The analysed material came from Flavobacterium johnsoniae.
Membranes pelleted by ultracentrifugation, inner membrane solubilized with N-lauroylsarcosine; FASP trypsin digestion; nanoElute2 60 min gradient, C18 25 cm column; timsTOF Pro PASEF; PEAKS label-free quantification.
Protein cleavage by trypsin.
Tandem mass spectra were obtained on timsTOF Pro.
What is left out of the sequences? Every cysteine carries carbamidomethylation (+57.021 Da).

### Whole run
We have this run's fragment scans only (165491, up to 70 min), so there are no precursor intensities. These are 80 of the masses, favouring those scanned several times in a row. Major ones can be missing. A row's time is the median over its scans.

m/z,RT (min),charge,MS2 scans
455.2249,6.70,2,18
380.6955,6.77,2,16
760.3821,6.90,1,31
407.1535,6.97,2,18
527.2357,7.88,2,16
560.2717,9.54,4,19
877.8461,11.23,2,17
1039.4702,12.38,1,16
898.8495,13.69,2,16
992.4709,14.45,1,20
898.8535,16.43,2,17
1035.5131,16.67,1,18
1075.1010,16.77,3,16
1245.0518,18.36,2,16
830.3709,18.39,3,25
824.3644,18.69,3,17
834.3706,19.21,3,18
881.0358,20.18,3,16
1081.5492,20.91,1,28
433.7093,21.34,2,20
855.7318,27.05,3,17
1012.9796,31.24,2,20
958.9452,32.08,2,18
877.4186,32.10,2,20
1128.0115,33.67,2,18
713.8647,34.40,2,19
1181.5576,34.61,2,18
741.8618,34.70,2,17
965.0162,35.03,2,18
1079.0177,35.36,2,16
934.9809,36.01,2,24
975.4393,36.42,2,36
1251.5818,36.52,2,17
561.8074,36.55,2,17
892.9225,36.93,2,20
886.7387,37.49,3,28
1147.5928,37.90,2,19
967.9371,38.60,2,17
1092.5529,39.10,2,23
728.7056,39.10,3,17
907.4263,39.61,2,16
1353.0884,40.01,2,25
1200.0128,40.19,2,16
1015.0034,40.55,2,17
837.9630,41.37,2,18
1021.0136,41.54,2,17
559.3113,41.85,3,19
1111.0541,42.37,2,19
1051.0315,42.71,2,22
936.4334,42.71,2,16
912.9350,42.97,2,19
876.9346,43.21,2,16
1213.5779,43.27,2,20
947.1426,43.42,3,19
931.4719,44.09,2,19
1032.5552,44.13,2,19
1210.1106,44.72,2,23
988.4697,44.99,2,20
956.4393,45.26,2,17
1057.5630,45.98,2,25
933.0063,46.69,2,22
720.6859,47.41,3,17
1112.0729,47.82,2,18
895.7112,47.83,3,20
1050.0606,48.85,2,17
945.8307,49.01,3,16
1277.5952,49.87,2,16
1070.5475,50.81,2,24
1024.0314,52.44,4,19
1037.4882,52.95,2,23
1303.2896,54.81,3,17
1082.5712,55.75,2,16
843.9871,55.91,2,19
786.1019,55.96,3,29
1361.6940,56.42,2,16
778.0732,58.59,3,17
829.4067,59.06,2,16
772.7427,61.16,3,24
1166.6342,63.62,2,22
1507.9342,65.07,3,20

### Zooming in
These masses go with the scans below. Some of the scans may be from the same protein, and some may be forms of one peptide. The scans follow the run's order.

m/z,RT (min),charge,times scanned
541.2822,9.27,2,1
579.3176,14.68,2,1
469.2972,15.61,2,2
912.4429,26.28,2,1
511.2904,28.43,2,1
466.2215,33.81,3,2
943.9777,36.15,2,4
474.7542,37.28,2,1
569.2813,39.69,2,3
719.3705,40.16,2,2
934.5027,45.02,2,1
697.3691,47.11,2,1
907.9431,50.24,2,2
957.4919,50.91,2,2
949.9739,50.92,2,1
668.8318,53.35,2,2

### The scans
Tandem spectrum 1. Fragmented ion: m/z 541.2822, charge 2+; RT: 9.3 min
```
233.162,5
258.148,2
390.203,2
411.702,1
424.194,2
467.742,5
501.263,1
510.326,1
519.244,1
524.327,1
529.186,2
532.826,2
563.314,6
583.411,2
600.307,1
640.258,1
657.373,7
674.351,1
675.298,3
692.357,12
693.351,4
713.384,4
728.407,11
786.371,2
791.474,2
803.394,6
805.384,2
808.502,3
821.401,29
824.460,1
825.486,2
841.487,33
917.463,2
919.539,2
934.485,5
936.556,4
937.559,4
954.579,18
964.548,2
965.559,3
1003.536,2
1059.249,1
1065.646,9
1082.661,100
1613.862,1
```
Fragment assignments:
563.314: y5
692.357: y6 +E
821.401: y7 +E
934.485: y8 +I
467.742: y8++
390.203: b3 +FIE
519.244: b4 +E
674.351: y6-H2O
803.394: y7-H2O
917.463: y8-NH3
675.298: b6-H2O
233.162: a2
First choice: FIEESSNKK (0.99)
Source protein: GAF domain-containing protein (SAMN05444388_102503, A0A1M5JFY3)
Probable second peptide in the scan: KILARPEQK, charge 2, m/z 541.84; its peaks: y4 501.263, y6 728.407, b7 808.502, y7 841.487, b8 936.556, y8 954.579

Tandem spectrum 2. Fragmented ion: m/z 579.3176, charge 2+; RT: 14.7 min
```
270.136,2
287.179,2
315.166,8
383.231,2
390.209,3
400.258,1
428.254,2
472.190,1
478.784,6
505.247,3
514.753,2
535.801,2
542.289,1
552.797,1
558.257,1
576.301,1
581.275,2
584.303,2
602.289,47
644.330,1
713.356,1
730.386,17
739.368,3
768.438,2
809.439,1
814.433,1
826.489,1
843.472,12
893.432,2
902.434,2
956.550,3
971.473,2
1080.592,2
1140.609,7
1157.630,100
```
Fragment assignments:
390.209: y3 +NTR
602.289: y5 +PD
730.386: y6 +K
843.472: y7 +L
956.550: y8 +L
478.784: y8++
535.801: y9++ +N
315.166: b3 +SNL
428.254: b4 +L
768.438: b7 +KPD
713.356: y6-NH3
400.258: a4
1157.630: precursor
First choice: SNLLKPDNTR (0.99)
Source protein: GAF domain-containing protein (SAMN05444388_102503, A0A1M5JFY3)

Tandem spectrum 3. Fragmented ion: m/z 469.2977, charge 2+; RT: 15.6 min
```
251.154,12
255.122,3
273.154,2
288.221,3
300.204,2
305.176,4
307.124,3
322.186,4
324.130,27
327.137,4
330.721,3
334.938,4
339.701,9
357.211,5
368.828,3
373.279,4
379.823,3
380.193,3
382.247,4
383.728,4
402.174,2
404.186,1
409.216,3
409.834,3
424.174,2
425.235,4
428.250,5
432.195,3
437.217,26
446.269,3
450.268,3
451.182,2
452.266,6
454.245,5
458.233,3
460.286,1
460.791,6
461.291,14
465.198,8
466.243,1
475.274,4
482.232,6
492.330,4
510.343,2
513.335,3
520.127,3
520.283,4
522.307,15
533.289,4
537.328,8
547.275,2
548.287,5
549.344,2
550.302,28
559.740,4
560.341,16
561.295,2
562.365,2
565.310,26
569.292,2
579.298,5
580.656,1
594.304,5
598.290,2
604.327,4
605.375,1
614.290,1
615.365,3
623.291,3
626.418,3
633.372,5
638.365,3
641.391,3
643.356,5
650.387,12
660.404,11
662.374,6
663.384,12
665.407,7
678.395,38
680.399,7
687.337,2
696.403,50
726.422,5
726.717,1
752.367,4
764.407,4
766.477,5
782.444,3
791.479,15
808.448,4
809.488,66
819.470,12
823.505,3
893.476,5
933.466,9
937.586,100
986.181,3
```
Fragment assignments:
373.279: y3 +LLK
510.343: y4 +H
696.403: y6 +GE
809.488: y7 +L
428.250: b4
565.310: b5 +H
678.395: b6 +L
339.701: b6++
791.479: b7 +L
492.330: y4-H2O
548.287: b5-NH3
460.286: precursor-H2O++
937.586: precursor
324.130: int. GEH
380.193: int. EHL
437.217: int. LGEH
First choice: KLGEHLLK (0.95)
Source protein: GAF domain-containing protein (SAMN05444388_102503, A0A1M5JFY3)

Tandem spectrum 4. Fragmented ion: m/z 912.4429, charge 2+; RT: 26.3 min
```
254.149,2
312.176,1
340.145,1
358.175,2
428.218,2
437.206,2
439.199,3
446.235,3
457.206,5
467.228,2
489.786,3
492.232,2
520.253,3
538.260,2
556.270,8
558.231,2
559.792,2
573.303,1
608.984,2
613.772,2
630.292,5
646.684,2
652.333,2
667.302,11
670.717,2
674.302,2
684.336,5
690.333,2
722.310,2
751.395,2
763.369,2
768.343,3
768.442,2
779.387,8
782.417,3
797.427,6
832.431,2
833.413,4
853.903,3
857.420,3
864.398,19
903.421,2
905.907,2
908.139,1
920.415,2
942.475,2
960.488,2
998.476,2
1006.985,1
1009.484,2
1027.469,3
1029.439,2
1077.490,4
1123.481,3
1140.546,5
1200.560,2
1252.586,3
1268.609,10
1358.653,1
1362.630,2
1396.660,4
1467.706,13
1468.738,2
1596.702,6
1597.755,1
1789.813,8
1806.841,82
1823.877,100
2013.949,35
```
Fragment assignments:
467.228: y3 +YER
630.292: y4 +Y
864.398: y6 +PH
1027.469: y7 +Y
1140.546: y8 +I
1268.609: y9 +Q
1396.660: y10 +Q
1467.706: y11 +A
428.218: b4
556.270: b5 +Q
684.336: b6 +Q
797.427: b7 +I
960.488: b8 +Y
690.333: y10-NH3++
340.145: b3-NH3
538.260: b5-H2O
667.302: b6-NH3
942.475: b8-H2O
903.421: precursor-H2O++
1823.877: precursor
457.206: int. EAQQ
First choice: QVEAQQIYPHYYER (0.99)
Source protein: GAF domain-containing protein (SAMN05444388_102503, A0A1M5JFY3)

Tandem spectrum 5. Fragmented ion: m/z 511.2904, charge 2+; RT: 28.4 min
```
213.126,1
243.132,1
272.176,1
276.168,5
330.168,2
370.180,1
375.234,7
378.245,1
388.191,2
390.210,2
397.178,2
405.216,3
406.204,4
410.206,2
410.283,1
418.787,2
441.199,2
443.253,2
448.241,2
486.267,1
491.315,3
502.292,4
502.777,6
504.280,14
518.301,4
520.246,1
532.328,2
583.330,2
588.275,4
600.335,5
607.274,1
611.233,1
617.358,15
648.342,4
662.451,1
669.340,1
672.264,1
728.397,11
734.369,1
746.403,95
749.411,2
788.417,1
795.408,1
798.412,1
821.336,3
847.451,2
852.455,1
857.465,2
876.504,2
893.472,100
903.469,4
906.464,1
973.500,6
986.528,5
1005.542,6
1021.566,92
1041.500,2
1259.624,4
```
Fragment assignments:
375.234: y3 +SLR
504.280: y4 +E
617.358: y5 +L
746.403: y6 +E
893.472: y7 +F
276.168: b2 +KF
405.216: b3 +E
518.301: b4 +L
734.369: b6 +ES
847.451: b7 +L
486.267: y4-H2O
600.335: y5-NH3
728.397: y6-H2O
388.191: b3-NH3
502.292: precursor-H2O++
502.777: precursor-NH3++
1021.566: precursor
243.132: int. EL
330.168: int. LES
First choice: KFELESLR (0.99)
Source protein: GAF domain-containing protein (SAMN05444388_102503, A0A1M5JFY3)

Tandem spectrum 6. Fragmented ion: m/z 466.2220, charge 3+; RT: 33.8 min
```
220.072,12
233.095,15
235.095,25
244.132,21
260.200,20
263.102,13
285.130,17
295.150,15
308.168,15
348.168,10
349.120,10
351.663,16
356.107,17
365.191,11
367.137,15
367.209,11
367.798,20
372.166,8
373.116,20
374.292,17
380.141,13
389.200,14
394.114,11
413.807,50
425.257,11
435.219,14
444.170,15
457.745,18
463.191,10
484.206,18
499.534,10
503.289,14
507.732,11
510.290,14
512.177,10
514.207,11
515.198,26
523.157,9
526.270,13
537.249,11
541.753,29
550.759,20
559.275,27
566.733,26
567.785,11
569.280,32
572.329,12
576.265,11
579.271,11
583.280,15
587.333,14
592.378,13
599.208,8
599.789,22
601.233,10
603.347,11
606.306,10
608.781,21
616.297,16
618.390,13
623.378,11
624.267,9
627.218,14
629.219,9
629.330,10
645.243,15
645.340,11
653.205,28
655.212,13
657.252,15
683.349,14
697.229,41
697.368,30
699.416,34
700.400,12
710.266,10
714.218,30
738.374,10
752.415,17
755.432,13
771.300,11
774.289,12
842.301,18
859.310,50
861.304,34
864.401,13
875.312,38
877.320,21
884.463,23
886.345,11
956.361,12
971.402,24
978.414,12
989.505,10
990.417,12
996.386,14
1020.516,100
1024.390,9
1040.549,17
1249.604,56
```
Fragment assignments:
260.200: y2 +LK
623.378: y5 +SYL
752.415: y6 +E
1020.516: y8 +HM
567.785: y9++ +N
1249.604: y10 +D
263.102: b2 +FD
514.207: b4 +NH
645.243: b5 +M
774.289: b6 +E
861.304: b7 +S
1024.390: b8 +Y
559.275: y9-NH3++
616.297: y10-H2O++
996.386: a8
First choice: FDNHMESYLLK (0.99)
Source protein: GAF domain-containing protein (SAMN05444388_102503, A0A1M5JFY3)

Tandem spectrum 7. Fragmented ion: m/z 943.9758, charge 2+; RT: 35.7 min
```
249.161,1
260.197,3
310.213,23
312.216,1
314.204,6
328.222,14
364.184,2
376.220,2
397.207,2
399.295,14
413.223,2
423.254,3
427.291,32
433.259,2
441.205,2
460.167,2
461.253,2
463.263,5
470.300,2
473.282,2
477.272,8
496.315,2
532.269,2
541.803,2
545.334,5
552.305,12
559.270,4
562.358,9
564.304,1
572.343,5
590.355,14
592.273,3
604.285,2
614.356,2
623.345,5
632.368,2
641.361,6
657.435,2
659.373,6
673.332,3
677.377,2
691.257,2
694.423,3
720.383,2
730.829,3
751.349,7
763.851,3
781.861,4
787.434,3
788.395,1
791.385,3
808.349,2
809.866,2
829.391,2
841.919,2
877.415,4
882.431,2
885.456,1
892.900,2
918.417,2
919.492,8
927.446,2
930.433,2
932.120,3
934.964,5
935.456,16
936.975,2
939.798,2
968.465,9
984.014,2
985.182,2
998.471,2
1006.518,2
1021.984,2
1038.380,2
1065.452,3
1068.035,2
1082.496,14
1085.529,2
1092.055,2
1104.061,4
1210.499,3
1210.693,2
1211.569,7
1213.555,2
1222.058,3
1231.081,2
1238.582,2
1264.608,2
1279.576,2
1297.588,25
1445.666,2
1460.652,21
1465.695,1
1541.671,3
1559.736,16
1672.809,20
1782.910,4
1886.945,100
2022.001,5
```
Fragment assignments:
260.197: y2 +LK
423.254: y3 +Y
552.305: y4 +E
623.345: y5 +A
968.465: y8 +SEE
1082.496: y9 +N
1297.588: y11 +SQ
1460.652: y12 +Y
730.829: y12++
1559.736: y13 +V
1672.809: y14 +I
328.222: b3 +ITI
427.291: b4 +V
590.355: b5 +Y
677.377: b6 +S
919.492: b8 +QN
1006.518: b9 +S
1264.608: b11 +EE
1279.576: y11-H2O
310.213: b3-H2O
572.343: b5-H2O
659.373: b6-H2O
787.434: b7-H2O
399.295: a4
562.358: a5
934.964: precursor-H2O++
935.456: precursor-NH3++
1886.945: precursor
376.220: int. IVY
460.167: int. NSEE
477.272: int. TIVY
First choice: ITIVYSQNSEEAEYLK (0.99)
Source protein: GAF domain-containing protein (SAMN05444388_102503, A0A1M5JFY3)

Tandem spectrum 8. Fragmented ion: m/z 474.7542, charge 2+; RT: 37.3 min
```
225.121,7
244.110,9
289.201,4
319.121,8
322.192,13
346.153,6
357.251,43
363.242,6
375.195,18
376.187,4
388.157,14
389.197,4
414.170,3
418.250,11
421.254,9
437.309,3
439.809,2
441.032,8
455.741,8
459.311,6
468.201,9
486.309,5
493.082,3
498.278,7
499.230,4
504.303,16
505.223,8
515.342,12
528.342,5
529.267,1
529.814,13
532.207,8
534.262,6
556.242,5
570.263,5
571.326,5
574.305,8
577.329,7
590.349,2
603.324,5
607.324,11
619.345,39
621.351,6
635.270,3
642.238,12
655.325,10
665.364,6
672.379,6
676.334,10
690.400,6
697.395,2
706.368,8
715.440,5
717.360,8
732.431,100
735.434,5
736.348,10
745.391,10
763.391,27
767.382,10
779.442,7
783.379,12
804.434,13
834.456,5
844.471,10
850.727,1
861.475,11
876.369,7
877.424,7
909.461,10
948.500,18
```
Fragment assignments:
357.251: y3 +PLK
619.345: y5 +DF
732.431: y6 +L
861.475: y7 +E
486.309: y4-H2O
948.500: precursor
376.187: int. LDF
First choice: SELDFPLK (0.65)
Source protein: GAF domain-containing protein (SAMN05444388_102503, A0A1M5JFY3), if the peptide is right

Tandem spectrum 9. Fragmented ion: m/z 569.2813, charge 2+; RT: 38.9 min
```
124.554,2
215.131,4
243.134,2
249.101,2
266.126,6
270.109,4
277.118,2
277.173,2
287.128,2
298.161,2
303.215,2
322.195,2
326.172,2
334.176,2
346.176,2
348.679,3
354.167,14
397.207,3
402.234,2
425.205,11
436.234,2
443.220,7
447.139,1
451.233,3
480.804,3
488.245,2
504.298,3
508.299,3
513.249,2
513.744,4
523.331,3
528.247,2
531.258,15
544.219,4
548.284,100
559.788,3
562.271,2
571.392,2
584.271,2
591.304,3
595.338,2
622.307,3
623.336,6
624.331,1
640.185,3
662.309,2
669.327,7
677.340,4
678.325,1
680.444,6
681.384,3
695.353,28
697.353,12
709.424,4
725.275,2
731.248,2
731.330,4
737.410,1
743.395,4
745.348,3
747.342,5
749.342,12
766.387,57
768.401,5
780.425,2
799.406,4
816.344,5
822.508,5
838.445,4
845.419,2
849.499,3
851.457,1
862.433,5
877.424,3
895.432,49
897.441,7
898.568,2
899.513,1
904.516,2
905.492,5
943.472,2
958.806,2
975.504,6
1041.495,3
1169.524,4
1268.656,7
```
Fragment assignments:
451.233: y3 +EFR
548.284: y4 +P
695.353: y5 +F
766.387: y6 +A
895.432: y7 +E
243.134: b2 +EI
443.220: b4 +EA
531.258: y4-NH3
677.340: y5-H2O
678.325: y5-NH3
877.424: y7-H2O
354.167: b3-H2O
425.205: b4-H2O
669.327: b6-H2O
277.118: int. EF
First choice: EIEAFPEFR (0.99)
Source protein: GAF domain-containing protein (SAMN05444388_102503, A0A1M5JFY3)

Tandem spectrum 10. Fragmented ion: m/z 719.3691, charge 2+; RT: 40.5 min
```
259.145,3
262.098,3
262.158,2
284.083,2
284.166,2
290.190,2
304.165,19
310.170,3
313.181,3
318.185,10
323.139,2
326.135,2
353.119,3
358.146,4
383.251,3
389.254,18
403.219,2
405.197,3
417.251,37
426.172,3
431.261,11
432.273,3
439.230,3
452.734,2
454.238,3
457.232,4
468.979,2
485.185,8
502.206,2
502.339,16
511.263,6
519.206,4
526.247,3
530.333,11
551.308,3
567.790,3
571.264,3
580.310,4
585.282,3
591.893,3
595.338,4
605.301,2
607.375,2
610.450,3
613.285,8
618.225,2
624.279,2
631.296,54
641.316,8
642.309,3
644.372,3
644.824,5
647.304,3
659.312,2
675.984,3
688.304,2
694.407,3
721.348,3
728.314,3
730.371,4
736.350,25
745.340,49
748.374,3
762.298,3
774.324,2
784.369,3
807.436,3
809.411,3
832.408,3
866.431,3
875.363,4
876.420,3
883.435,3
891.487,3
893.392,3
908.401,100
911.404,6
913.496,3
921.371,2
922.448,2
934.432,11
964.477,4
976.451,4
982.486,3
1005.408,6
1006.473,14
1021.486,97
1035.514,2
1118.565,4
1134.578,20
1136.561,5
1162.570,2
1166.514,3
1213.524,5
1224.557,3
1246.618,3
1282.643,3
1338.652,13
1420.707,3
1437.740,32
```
Fragment assignments:
405.197: y3 +EEK
631.296: y5 +PE
745.340: y6 +N
908.401: y7 +Y
1021.486: y8 +I
1134.578: y9 +I
567.790: y9++
641.316: y10++ +F
1338.652: y11 +G
304.165: b3 +VGF
417.251: b4 +I
530.333: b5 +I
807.436: b7 +YN
1162.570: b10 +PEE
613.285: y5-H2O
728.314: y6-NH3
389.254: a4
502.339: a5
485.185: int. PEEE
First choice: VGFIIYNPEEEK (0.99)
Source protein: GAF domain-containing protein (SAMN05444388_102503, A0A1M5JFY3)

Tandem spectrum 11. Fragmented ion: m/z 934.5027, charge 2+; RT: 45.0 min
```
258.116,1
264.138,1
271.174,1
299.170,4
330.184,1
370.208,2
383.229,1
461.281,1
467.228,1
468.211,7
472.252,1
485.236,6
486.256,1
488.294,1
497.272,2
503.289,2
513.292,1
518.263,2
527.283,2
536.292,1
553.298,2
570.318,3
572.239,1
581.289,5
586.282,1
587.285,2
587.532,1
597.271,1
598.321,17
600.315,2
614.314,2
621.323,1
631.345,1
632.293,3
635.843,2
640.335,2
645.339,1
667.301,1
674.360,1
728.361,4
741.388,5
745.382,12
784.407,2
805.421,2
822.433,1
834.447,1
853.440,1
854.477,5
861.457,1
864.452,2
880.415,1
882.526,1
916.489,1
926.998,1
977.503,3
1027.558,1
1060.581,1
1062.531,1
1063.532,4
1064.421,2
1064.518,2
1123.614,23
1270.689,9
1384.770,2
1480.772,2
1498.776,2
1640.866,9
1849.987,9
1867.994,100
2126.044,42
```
Fragment assignments:
503.289: y4
640.335: y5 +H
741.388: y6 +T
854.477: y7 +L
1123.614: y10 +PTA
1270.689: y11 +F
635.843: y11++
1498.776: y13 +DL
1640.866: y15 +AA
299.170: b3 +NIA
370.208: b4 +A
485.236: b5 +D
598.321: b6 +L
745.382: b7 +F
861.457: b16++
486.256: y4-NH3
553.298: y10-H2O++
1480.772: y13-H2O
467.228: b5-H2O
468.211: b5-NH3
581.289: b6-NH3
728.361: b7-NH3
674.360: b13-H2O++
271.174: a3
1867.994: precursor
383.229: int. PTAL
First choice: NIAADLFPTALTHNEIK (0.99)
Source protein: GAF domain-containing protein (SAMN05444388_102503, A0A1M5JFY3)

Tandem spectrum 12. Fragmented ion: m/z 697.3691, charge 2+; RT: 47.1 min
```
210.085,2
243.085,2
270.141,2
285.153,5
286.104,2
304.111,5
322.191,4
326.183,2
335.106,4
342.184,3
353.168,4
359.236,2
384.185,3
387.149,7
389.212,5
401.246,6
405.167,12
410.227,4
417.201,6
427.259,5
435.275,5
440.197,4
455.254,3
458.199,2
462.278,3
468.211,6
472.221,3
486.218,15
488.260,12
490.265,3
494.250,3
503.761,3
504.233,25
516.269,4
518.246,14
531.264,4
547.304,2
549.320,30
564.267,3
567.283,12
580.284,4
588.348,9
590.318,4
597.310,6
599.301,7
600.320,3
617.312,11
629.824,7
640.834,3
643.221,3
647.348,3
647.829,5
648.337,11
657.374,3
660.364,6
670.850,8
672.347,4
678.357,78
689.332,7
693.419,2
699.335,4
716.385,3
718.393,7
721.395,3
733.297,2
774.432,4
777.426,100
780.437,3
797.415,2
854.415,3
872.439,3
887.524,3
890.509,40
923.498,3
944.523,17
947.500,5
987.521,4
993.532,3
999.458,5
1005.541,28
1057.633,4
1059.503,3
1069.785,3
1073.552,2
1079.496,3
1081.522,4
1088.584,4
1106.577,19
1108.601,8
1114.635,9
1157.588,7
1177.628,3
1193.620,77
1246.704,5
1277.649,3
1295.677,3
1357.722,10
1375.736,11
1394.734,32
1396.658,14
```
Fragment assignments:
322.191: y2 +FR
435.275: y3 +I
549.320: y4 +N
678.357: y5 +E
777.426: y6 +V
389.212: y6++
890.509: y7 +I
1005.541: y8 +D
1106.577: y9 +T
1193.620: y10 +S
597.310: y10++
647.829: y11++ +T
504.233: b5
617.312: b6 +I
716.385: b7 +V
987.521: y8-H2O
1088.584: y9-H2O
1277.649: y11-NH3
270.141: b3-H2O
486.218: b5-H2O
599.301: b6-H2O
417.201: int. STDI
First choice: VTSTDIVENIFR (0.99)
Source protein: GAF domain-containing protein (SAMN05444388_102503, A0A1M5JFY3)

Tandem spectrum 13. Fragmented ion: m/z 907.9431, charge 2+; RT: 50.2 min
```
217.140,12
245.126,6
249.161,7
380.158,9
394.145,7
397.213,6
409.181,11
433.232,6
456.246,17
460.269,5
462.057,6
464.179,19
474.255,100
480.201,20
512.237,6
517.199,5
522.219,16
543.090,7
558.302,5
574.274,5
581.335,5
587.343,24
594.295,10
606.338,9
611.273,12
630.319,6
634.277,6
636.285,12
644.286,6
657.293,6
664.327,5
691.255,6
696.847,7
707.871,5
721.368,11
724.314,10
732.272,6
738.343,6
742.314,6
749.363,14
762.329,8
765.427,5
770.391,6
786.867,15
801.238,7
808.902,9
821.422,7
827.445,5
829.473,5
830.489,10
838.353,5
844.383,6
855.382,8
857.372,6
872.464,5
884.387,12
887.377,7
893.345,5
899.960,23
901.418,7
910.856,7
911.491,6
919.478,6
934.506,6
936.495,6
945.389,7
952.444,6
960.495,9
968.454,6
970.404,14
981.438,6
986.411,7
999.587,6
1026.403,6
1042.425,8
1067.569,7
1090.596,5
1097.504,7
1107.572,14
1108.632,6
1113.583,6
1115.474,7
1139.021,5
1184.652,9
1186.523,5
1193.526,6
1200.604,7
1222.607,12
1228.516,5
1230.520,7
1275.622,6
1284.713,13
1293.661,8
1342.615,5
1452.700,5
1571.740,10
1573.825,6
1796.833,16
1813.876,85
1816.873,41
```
Fragment assignments:
474.255: y4
587.343: y5 +I
829.473: y7 +EI
960.495: y8 +M
1107.572: y9 +F
1222.607: y10 +D
1293.661: y11 +A
855.382: b7
986.411: b8 +M
1115.474: b9 +E
1228.516: b10 +I
456.246: y4-H2O
1275.622: y11-H2O
838.353: b7-NH3
217.140: a2
394.145: int. DFM
464.179: int. YNAD
First choice: IMYNADFMEIIPTEK (0.99)
Source protein: GAF domain-containing protein (SAMN05444388_102503, A0A1M5JFY3)

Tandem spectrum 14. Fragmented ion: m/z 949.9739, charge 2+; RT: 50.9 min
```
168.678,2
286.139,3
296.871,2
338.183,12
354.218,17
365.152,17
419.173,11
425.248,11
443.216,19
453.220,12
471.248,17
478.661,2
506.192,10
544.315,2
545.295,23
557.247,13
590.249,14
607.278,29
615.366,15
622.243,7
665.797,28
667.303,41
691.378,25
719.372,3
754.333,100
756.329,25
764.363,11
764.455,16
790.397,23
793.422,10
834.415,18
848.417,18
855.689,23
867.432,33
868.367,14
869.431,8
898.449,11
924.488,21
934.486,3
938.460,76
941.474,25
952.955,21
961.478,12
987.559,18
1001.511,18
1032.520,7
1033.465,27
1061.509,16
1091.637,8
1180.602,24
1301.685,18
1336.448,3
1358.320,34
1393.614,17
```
Fragment assignments:
338.183: y2 +YR
667.303: y5 +DVD
754.333: y6 +S
867.432: y7 +L
938.460: y8 +A
1180.602: y10 +EI
719.372: b6
848.417: b7 +E
961.478: b8 +I
1032.520: b9 +A
941.474: precursor-NH3++
443.216: int. EEIA
First choice: LIESFEEIALSDVDYR (0.90)
Source protein: GAF domain-containing protein (SAMN05444388_102503, A0A1M5JFY3)

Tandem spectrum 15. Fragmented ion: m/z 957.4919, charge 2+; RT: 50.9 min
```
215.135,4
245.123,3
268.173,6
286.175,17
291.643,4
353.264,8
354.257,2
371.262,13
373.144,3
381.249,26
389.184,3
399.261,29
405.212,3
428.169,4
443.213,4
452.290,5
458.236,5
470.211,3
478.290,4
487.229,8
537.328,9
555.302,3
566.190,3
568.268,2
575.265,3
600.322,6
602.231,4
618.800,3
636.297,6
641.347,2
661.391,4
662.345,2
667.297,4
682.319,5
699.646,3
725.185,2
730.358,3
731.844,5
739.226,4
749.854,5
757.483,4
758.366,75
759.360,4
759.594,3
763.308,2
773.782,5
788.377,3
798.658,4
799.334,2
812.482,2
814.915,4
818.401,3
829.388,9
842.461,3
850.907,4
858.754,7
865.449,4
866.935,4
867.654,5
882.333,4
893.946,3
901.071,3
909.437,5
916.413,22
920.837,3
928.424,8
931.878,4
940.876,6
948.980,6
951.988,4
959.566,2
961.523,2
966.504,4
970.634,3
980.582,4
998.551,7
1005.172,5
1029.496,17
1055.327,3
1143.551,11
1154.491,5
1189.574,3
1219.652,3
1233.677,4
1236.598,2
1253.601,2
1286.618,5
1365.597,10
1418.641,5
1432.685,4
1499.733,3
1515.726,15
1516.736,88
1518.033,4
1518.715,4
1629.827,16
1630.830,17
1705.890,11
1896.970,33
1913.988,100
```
Fragment assignments:
405.212: y3 +TER
568.268: y4 +Y
682.319: y5 +N
829.388: y6 +F
916.413: y7 +S
1029.496: y8 +I
1143.551: y9 +N
636.297: y10++ +Q
1515.726: y12 +PF
758.366: y12++
814.915: y13++ +I
286.175: b3 +AIT
399.261: b4 +I
998.551: b9
1253.601: y10-H2O
749.854: y12-NH3++
381.249: b4-H2O
948.980: precursor-NH3++
1913.988: precursor
487.229: int. PFQN
First choice: AITIPFQNISFNYTER (0.99)
Source protein: GAF domain-containing protein (SAMN05444388_102503, A0A1M5JFY3)

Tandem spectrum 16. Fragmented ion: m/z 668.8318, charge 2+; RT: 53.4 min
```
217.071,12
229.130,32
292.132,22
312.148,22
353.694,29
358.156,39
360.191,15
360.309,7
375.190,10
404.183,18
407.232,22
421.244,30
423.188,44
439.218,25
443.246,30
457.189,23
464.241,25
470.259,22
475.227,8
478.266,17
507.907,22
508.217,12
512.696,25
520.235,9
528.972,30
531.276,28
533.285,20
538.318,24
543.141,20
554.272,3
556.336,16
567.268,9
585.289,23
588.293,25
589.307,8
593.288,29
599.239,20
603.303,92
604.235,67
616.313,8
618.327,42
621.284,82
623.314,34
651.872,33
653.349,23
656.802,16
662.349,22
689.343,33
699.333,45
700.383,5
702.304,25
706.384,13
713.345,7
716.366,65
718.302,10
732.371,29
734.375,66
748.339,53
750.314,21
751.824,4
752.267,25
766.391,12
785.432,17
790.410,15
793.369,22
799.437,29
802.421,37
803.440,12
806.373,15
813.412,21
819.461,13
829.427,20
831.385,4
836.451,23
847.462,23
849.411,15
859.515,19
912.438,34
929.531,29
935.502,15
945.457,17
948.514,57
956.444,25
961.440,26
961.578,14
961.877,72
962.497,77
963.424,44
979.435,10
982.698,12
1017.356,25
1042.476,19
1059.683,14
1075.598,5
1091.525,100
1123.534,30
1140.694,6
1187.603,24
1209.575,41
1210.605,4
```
Fragment assignments:
375.190: y3 +ELN
603.303: y5 +LD
621.284: b5
734.375: b6 +L
847.462: b7 +L
962.497: b8 +D
1091.525: b9 +E
585.289: y5-H2O
813.412: y7-H2O
360.191: b3-H2O
716.366: b6-H2O
945.457: b8-NH3
1187.603: b10-NH3
706.384: a6
819.461: a7
First choice: ITYQDLLDELN (0.99)
Source protein: GAF domain-containing protein (SAMN05444388_102503, A0A1M5JFY3)

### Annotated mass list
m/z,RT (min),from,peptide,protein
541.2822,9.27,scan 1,FIEESSNKK,GAF domain-containing protein (A0A1M5JFY3)
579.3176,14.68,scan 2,SNLLKPDNTR,GAF domain-containing protein (A0A1M5JFY3)
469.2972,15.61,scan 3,KLGEHLLK,GAF domain-containing protein (A0A1M5JFY3)
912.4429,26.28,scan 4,QVEAQQIYPHYYER,GAF domain-containing protein (A0A1M5JFY3)
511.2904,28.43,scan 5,KFELESLR,GAF domain-containing protein (A0A1M5JFY3)
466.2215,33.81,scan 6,FDNHMESYLLK,GAF domain-containing protein (A0A1M5JFY3)
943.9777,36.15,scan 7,ITIVYSQNSEEAEYLK,GAF domain-containing protein (A0A1M5JFY3)
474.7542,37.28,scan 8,SELDFPLK (uncertain),"GAF domain-containing protein (A0A1M5JFY3), if the peptide is right"
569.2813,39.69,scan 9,EIEAFPEFR,GAF domain-containing protein (A0A1M5JFY3)
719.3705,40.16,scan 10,VGFIIYNPEEEK,GAF domain-containing protein (A0A1M5JFY3)
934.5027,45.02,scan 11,NIAADLFPTALTHNEIK,GAF domain-containing protein (A0A1M5JFY3)
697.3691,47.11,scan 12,VTSTDIVENIFR,GAF domain-containing protein (A0A1M5JFY3)
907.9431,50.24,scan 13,IMYNADFMEIIPTEK,GAF domain-containing protein (A0A1M5JFY3)
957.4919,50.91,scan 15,AITIPFQNISFNYTER,GAF domain-containing protein (A0A1M5JFY3)
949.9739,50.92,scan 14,LIESFEEIALSDVDYR,GAF domain-containing protein (A0A1M5JFY3)
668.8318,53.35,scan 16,ITYQDLLDELN,GAF domain-containing protein (A0A1M5JFY3)

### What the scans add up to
- Scans 1, 2, 3, 4, 5, 6, 7, 9, 10, 11, 12, 13, 14, 15 and 16: 15 peptides of GAF domain-containing protein (SAMN05444388_102503, A0A1M5JFY3). These scans cover residues 20-35, 45-53, 71-103, 166-180, 235-256, 266-277, 284-294, 328-343, 501-508, 588-601, 716-731 and 779-789 of its 789 residues. Scan 8 may belong here too.